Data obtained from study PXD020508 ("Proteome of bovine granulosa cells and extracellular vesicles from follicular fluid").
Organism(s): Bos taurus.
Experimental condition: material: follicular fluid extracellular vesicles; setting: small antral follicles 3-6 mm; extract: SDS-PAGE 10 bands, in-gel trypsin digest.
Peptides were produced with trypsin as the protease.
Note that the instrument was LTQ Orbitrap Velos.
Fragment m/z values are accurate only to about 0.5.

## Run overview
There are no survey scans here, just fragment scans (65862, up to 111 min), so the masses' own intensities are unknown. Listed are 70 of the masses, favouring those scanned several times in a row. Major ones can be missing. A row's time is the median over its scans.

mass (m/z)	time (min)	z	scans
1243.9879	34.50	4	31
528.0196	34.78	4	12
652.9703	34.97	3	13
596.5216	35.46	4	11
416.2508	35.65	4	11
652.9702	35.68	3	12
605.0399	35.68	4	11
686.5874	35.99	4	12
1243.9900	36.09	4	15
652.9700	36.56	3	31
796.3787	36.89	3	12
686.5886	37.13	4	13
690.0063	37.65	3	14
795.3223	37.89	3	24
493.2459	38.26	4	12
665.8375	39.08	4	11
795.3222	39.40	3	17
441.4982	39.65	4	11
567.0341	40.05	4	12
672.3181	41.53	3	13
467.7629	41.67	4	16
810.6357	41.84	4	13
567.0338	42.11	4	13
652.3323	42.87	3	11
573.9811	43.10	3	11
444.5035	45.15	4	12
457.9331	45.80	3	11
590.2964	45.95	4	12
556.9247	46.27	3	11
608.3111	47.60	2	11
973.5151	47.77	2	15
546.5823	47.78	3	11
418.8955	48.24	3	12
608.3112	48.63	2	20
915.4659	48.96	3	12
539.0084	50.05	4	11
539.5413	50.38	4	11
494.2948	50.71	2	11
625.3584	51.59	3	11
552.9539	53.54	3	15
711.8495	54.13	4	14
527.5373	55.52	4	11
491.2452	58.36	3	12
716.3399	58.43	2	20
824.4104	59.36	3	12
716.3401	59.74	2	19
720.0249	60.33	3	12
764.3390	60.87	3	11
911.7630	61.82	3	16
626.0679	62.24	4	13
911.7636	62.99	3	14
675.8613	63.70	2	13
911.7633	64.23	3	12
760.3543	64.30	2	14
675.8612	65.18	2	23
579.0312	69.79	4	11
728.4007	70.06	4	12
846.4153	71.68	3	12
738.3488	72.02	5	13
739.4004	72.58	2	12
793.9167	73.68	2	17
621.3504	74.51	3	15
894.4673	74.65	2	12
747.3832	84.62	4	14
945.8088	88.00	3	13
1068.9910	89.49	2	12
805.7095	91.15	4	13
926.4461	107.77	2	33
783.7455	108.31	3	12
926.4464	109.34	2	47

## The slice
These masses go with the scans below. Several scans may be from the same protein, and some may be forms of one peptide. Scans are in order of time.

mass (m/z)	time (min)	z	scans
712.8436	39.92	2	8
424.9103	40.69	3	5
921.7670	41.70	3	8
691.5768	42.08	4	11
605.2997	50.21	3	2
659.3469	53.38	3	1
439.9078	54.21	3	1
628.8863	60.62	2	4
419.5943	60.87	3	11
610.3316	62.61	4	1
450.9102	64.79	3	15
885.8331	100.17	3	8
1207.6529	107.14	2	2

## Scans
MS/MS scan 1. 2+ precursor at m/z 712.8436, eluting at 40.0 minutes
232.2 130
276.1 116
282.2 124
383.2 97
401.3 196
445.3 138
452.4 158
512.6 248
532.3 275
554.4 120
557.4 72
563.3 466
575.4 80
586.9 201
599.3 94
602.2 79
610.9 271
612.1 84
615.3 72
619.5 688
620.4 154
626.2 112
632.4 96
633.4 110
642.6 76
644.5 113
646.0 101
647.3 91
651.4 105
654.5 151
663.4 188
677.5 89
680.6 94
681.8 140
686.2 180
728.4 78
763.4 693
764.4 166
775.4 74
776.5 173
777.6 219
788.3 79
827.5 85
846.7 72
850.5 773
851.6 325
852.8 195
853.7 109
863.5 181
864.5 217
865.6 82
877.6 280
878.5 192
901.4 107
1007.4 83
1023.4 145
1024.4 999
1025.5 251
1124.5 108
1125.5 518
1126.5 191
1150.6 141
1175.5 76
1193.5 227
Fragment ions:
232.2 → y(2) +GR
445.3 → y(4) +NV
532.3 → y(5) +S
763.4 → y(8) +GSS
850.5 → y(9) +S
1024.4 → y(10) +C[+71.0371]
1125.5 → y(11) +T
563.3 → y(11)^2
663.4 → y(13)^2 +SI
401.3 → b(4)
575.4 → b(5) +C[+71.0371]
1193.5 → b(12)
282.2 → b(3)-18
383.2 → b(4)-18
557.4 → b(5)-18
788.3 → b(8)-18
1175.5 → b(12)-18
619.5 → y(6) or y(12)^2
764.4 → y(8) M+1
851.6 → y(9) M+1
1025.5 → y(10) M+1
1126.5 → y(11) M+1
Peptide: VSITC[+71.0371]SGSSSNVGR
Estimated probability: 85%
Alternative assignments: anything else - 15%
From: Ig lamda chain variable region (A0A6B9SCV7)

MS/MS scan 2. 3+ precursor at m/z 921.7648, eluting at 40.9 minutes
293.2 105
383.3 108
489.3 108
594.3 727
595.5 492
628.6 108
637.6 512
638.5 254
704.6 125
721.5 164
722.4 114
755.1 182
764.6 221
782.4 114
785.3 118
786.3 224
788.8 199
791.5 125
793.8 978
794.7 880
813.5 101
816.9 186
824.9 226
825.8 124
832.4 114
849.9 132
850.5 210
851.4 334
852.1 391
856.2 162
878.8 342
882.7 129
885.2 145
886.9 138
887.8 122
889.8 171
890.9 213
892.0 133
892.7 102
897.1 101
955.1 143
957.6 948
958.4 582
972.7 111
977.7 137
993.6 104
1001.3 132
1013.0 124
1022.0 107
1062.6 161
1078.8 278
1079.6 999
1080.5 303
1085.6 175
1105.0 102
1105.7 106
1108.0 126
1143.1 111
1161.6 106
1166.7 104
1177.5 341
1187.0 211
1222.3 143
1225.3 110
Fragment ions:
594.3 → y(5)
1105.7 → y(9)
637.6 → y(11)^2 +PA
793.8 → y(14)^2 +SPE
851.4 → y(15)^2 +D
957.6 → y(17)^2 +PD
1022.0 → y(18)^2 +E
1078.8 → y(19)^2 +N
1143.1 → y(20)^2 +K
1187.0 → y(21)^2 +S
293.2 → b(2) +YE
721.5 → b(6)
850.5 → b(7) +E
1062.6 → b(9) +PD
1177.5 → b(10) +D
972.7 → b(17)^2
1085.6 → b(19)^2 +PE
832.4 → b(7)-18
Peptide: YEVSKNEPDDSPEPAERPEPPQPR
Estimated probability: 99%
Alternative assignments: none in contention
From: Protein disulfide-isomerase TMX3 (TMX3, A0AAF6DLF6)

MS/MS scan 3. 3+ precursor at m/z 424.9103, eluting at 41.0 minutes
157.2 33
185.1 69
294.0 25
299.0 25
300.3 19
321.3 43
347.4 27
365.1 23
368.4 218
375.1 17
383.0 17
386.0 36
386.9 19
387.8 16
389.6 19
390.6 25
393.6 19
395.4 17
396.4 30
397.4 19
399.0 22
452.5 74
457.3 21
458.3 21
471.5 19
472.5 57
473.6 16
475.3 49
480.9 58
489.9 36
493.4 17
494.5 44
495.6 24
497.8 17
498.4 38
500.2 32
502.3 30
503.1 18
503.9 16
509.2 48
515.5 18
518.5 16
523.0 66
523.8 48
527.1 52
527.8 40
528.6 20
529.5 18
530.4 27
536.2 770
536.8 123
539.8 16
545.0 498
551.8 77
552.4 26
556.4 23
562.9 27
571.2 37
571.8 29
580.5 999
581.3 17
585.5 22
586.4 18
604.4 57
Fragment ions:
475.3 → y(4)
604.4 → y(5) +E
545.0 → y(9)^2
580.5 → y(10)^2 +A
185.1 → b(2) +IA
556.4 → b(5) +QKD
Peptide: IAQKDIEQSIK
Estimated probability: 99%
Alternative assignments: none in contention
From: Annexin A4 (ANXA4, P13214)

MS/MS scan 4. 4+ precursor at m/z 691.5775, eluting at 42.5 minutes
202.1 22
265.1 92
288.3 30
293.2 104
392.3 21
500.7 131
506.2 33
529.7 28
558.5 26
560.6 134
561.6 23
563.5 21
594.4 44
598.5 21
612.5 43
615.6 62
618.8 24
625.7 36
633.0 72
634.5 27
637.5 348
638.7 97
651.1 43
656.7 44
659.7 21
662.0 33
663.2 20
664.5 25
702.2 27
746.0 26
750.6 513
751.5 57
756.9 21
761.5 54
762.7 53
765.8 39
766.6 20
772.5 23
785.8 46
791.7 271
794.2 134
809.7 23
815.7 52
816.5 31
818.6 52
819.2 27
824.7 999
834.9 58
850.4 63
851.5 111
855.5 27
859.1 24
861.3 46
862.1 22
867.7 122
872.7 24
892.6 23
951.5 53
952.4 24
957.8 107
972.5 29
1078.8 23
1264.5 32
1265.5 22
Same neutral mass as scan 2, at another charge, but 2 min later. The peaks in common include scan 2's b(2), b(7), b(17)^2, y(5), y(11)^2, y(15)^2 and y(17)^2.
Fragment ions:
594.4 → y(5)
637.5 → y(11)^2
750.6 → y(13)^2 +PE
500.7 → y(13)^3
851.5 → y(15)^2 +DS
957.8 → y(17)^2 +PD
791.7 → y(21)^3
824.7 → y(22)^3 +V
867.7 → y(23)^3 +E
293.2 → b(2) +YE
392.3 → b(3) +V
850.4 → b(7)
1264.5 → b(11)
746.0 → b(13)^2 +PE
972.5 → b(17)^2
265.1 → a(2)
794.2 → y(14)^2 or b(14)^2
1265.5 → b(11) M+1
Peptide: YEVSKNEPDDSPEPAERPEPPQPR
Estimated probability: 99%
Alternative assignments: none in contention
From: Protein disulfide-isomerase TMX3 (TMX3, A0AAF6DLF6)

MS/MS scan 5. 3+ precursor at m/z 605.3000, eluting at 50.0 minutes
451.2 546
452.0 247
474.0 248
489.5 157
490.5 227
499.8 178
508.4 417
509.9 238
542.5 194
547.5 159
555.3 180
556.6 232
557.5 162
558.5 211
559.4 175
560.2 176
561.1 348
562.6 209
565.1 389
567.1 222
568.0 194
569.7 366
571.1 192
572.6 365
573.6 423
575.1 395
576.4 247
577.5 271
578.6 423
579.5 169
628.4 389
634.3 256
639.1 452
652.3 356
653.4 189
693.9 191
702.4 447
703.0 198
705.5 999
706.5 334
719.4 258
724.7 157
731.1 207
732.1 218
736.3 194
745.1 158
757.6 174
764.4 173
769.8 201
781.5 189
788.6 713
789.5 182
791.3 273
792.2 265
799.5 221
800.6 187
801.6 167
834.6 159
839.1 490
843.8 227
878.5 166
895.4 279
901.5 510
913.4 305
Fragment ions:
489.5 → y(4)
705.5 → y(6) +SE
901.5 → y(8) +PV
451.2 → y(8)^2
508.4 → y(9)^2 +N
639.1 → y(11)^2 +NF
732.1 → y(13)^2 +AD
788.6 → y(14)^2 +L
839.1 → y(15)^2 +T
652.3 → b(6)
799.5 → b(7) +F
913.4 → b(8) +N
555.3 → b(10)^2 +PV
834.6 → b(15)^2
634.3 → b(6)-18
653.4 → b(6) M+1
706.5 → y(6) M+1
Peptide: HTLADNFNPVSEERGK
Estimated probability: 99%
Alternative assignments: none in contention
From: Cation-dependent mannose-6-phosphate receptor (M6PR, P11456)

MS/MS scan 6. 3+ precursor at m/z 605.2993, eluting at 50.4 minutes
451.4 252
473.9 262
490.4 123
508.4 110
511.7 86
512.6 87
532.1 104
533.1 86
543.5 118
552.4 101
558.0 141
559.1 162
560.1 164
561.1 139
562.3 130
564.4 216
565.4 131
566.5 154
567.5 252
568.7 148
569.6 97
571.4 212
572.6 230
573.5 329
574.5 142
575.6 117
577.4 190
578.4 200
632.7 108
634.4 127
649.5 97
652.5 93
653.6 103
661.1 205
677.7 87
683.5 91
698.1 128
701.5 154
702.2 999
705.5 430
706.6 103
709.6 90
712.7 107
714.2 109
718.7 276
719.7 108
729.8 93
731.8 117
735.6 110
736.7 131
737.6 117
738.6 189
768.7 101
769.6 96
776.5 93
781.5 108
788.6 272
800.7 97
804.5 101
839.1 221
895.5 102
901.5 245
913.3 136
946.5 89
Same precursor as scan 5 and at about the same time. The peaks in common include scan 5's b(8), y(6), y(8), y(8)^2, y(9)^2, y(13)^2, y(14)^2 and y(15)^2.
Fragment ions:
705.5 → y(6)
804.5 → y(7) +V
901.5 → y(8) +P
451.4 → y(8)^2
508.4 → y(9)^2 +N
731.8 → y(13)^2
788.6 → y(14)^2 +L
839.1 → y(15)^2 +T
913.3 → b(8)
706.6 → y(6) M+1
Peptide: HTLADNFNPVSEERGK
Estimated probability: 99%
Alternative assignments: none in contention
From: Cation-dependent mannose-6-phosphate receptor (M6PR, P11456)

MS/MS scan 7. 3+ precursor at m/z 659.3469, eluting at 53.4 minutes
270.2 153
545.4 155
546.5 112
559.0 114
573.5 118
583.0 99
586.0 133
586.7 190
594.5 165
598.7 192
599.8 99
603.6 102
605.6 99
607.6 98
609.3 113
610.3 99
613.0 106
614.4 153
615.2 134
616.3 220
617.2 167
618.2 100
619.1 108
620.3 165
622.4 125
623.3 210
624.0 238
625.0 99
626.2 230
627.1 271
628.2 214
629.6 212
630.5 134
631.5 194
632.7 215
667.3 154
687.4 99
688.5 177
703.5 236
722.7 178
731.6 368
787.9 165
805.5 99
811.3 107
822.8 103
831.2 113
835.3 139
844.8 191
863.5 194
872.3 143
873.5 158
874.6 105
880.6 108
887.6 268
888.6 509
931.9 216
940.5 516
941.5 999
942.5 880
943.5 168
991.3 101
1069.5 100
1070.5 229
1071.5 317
Fragment ions:
545.4 → y(4)
616.3 → y(5) +A
703.5 → y(6) +S
863.5 → y(7) +C[+57.0215]
603.6 → y(10)^2 +ITQ
731.6 → y(12)^2 +QK
888.6 → y(15)^2 +SNI
270.2 → b(3)-18
Peptide: ISSNIQKITQC[+57.0215]SAEIQR
Estimated probability: 99%
Alternative assignments: none in contention
From: Syntaxin-7 (STX7, Q3ZBT5)

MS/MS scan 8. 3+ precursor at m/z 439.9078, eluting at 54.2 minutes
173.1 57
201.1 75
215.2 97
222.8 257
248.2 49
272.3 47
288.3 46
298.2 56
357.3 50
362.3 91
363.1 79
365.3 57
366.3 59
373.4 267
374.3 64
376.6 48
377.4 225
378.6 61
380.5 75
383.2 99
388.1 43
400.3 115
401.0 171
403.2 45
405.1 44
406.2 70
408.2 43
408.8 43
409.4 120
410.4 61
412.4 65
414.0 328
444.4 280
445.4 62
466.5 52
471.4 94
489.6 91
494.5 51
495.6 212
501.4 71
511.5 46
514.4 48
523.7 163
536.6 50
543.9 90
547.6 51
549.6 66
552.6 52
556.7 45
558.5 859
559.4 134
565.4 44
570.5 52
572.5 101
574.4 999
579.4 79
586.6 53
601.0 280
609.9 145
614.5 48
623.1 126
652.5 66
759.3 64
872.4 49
Fragment ions:
288.3 → y(2) +LR
373.4 → y(6)^2
357.3 → b(4)
572.5 → b(7) +SAG
222.8 → y(3)^2 or b(5)^2
444.4 → y(3) or b(5)
Peptide: DAAVSAGSDVRLR as its M+1 isotope
Estimated probability: 50%
Alternative assignments: anything else - 50%
From: non-specific serine/threonine protein kinase (SPEG, G3N022), if the peptide is right

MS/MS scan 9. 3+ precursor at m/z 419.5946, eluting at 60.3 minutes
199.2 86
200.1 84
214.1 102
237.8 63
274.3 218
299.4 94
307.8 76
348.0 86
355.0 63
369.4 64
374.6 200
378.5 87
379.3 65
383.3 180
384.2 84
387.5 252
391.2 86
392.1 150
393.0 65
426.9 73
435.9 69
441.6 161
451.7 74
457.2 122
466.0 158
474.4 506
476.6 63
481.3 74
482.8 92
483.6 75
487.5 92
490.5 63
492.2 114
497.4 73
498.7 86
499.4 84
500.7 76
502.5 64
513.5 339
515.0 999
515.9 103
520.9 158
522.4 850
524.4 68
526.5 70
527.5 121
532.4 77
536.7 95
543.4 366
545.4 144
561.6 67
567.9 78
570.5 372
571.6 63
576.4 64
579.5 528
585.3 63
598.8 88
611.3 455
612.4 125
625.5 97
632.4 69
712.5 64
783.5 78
Fragment ions:
274.3 → y(2) +VR
466.0 → y(8)^2
492.2 → b(9)^2
497.4 → y(4)-18
299.4 → a(3)
515.0 → y(9)^2 or y(4)
Peptide: KVVQETGIKVR
Estimated probability: 30%
Alternative assignments: ILRNNLQKTR as its M+1 isotope - 5%; anything else - 65%
Another sequence also explains some of the peaks.
From: Integrator complex subunit 6 (INTS6, E1BF57), if the peptide is right

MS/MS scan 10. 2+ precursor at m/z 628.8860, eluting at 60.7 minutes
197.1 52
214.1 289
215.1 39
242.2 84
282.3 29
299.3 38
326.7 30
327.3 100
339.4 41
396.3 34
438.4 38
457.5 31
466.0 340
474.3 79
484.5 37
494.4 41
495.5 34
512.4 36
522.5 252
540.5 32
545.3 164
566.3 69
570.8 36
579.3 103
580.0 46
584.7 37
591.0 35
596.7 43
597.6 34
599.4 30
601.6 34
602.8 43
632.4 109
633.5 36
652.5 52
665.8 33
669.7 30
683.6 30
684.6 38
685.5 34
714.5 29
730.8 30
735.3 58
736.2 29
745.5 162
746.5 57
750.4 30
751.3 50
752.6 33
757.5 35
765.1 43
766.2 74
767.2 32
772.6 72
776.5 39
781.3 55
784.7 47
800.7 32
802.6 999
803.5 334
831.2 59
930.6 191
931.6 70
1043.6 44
Fragment ions:
802.6 → y(7)
930.6 → y(8) +Q
466.0 → y(8)^2
327.3 → b(3) +KVV
438.4 → b(4)-17
566.3 → b(5)-18
299.3 → a(3)
803.5 → y(7) M+1
931.6 → y(8) M+1
Peptide: KVVQETGIKVR
Estimated probability: 35%
Alternative assignments: anything else - 65%
From: Integrator complex subunit 6 (INTS6, E1BF57), if the peptide is right

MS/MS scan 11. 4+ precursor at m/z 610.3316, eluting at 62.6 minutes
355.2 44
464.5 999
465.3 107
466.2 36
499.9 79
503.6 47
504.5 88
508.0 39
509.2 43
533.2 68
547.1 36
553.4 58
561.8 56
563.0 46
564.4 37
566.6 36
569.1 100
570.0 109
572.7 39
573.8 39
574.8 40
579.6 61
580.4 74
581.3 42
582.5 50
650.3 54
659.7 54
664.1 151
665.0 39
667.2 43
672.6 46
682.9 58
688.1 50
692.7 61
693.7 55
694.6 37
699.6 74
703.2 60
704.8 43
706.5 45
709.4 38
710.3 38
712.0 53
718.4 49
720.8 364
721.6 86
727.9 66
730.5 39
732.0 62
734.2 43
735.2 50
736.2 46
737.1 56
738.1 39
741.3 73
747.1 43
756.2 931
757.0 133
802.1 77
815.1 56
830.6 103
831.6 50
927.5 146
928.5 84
Fragment ions: nothing assigned
Peptide: unassigned

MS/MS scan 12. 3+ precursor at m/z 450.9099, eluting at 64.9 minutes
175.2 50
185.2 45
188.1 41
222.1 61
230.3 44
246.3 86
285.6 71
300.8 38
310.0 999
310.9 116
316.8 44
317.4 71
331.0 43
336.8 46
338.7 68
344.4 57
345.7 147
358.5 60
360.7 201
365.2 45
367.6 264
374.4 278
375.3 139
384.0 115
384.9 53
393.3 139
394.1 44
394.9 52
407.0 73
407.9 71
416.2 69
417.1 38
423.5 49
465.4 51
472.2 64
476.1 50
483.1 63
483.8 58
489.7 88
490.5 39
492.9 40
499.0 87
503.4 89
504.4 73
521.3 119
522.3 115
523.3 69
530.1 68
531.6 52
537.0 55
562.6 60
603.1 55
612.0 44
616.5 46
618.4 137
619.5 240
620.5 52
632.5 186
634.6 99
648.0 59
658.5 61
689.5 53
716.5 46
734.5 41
Fragment ions:
175.2 → y(1) +R
246.3 → y(2) +A
374.4 → y(3) +Q
521.3 → y(4) +F
618.4 → y(5) +P
310.0 → y(5)^2
612.0 → y(10)^2
503.4 → b(4)
632.5 → b(5) +E
316.8 → b(5)^2
367.6 → b(6)^2 +T
489.7 → b(8)^2 or y(8)-18^2
Peptide: KNIFETPFQAR
Estimated probability: 90%
Alternative assignments: DGHPNVLKDSLR - 5%
Another sequence also explains some of the peaks.
From: Lactadherin (MFGE8, Q95114)

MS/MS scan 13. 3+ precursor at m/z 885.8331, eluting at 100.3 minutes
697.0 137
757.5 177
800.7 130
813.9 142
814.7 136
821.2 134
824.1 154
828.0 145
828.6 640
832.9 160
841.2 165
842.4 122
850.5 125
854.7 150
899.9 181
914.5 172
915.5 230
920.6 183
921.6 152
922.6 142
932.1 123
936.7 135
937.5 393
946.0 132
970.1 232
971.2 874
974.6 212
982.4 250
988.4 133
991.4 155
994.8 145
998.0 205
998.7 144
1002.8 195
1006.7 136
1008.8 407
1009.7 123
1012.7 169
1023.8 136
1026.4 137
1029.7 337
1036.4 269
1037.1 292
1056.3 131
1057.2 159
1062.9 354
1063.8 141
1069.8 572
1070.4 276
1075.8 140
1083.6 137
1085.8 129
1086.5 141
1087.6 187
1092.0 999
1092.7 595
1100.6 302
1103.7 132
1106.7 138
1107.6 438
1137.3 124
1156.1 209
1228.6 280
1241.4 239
Fragment ions:
828.6 → y(8)
915.5 → y(9) +S
1029.7 → y(10) +N
1100.6 → y(11) +A
1228.6 → y(12) +Q
1107.6 → y(21)^2
988.4 → b(9)
1087.6 → b(10) +V
914.5 → b(17)^2
1006.7 → b(19)^2 +PS
1106.7 → b(21)^2 +SL
1156.1 → b(22)^2 +V
1241.4 → b(24)^2 +GL
Peptide: LKSIDNGIFVQLVQANSPSSLVGLR
Estimated probability: 99%
Alternative assignments: none in contention
From: Syndecan binding protein (SDCBP, A0AAA9SP21)

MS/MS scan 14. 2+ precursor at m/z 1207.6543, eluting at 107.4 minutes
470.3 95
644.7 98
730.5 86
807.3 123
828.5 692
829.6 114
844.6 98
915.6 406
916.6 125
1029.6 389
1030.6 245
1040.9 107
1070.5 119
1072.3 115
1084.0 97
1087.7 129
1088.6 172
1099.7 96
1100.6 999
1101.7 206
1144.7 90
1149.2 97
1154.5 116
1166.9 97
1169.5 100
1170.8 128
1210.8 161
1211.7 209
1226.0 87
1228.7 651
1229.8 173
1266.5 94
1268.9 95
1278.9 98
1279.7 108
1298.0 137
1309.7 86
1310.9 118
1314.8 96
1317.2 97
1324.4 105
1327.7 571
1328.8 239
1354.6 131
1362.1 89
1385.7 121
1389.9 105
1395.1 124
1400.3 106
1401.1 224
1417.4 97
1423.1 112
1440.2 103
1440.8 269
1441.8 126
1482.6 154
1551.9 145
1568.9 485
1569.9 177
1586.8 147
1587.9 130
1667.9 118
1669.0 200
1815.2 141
Compared with scan 13, this peptide measures about 241.18 Da lighter. The peaks in common include that scan's y(8), y(9), y(10), y(11) and y(12).
Fragment ions:
828.5 → y(8)
915.6 → y(9) +S
1029.6 → y(10) +N
1100.6 → y(11) +A
1228.7 → y(12) +Q
1327.7 → y(13) +V
1440.8 → y(14) +L
1568.9 → y(15) +Q
1667.9 → y(16) +V
1815.2 → y(17) +F
1087.7 → b(10)
1314.8 → b(12) +VQ
1385.7 → b(13) +A
1586.8 → b(15) +NS
1211.7 → y(12)-17
1309.7 → y(13)-18
470.3 → b(5)-17
1070.5 → b(10)-17
829.6 → y(8) M+1
916.6 → y(9) M+1
1030.6 → y(10) M+1
1101.7 → y(11) M+1
1229.8 → y(12) M+1
1328.8 → y(13) M+1
1441.8 → y(14) M+1
1569.9 → y(15) M+1
1587.9 → b(15) M+1
Peptide: SIDNGIFVQLVQANSPSSLVGLR
Estimated probability: 99%
Alternative assignments: none in contention
From: Syndecan binding protein (SDCBP, A0AAA9SP21)

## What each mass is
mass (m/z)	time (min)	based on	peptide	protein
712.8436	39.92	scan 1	VSITC[+71.0371]SGSSSNVGR	Ig lamda chain variable region (A0A6B9SCV7)
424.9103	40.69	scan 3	IAQKDIEQSIK	ANXA4
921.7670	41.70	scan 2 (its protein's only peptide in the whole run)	YEVSKNEPDDSPEPAERPEPPQPR	TMX3 (rests on one peptide)
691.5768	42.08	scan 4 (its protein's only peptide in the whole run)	YEVSKNEPDDSPEPAERPEPPQPR	TMX3 (rests on one peptide)
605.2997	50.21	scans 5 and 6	HTLADNFNPVSEERGK	M6PR
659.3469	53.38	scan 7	ISSNIQKITQC[+57.0215]SAEIQR	STX7
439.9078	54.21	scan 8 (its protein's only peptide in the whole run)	DAAVSAGSDVRLR as its M+1 isotope (uncertain)	SPEG, if the peptide is right (rests on one peptide)
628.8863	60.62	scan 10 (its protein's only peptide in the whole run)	KVVQETGIKVR (only a guess)	INTS6, if the peptide is right (rests on one peptide)
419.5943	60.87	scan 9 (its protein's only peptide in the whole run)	KVVQETGIKVR (only a guess)	INTS6, if the peptide is right (rests on one peptide)
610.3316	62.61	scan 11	unassigned	-
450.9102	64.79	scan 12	KNIFETPFQAR	MFGE8
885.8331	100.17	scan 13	LKSIDNGIFVQLVQANSPSSLVGLR	SDCBP
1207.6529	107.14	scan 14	SIDNGIFVQLVQANSPSSLVGLR	SDCBP

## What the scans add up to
- Scans 13 and 14: 2 peptides of Syndecan binding protein (SDCBP, A0AAA9SP21). These scans cover residues 191-215 of its 360 residues.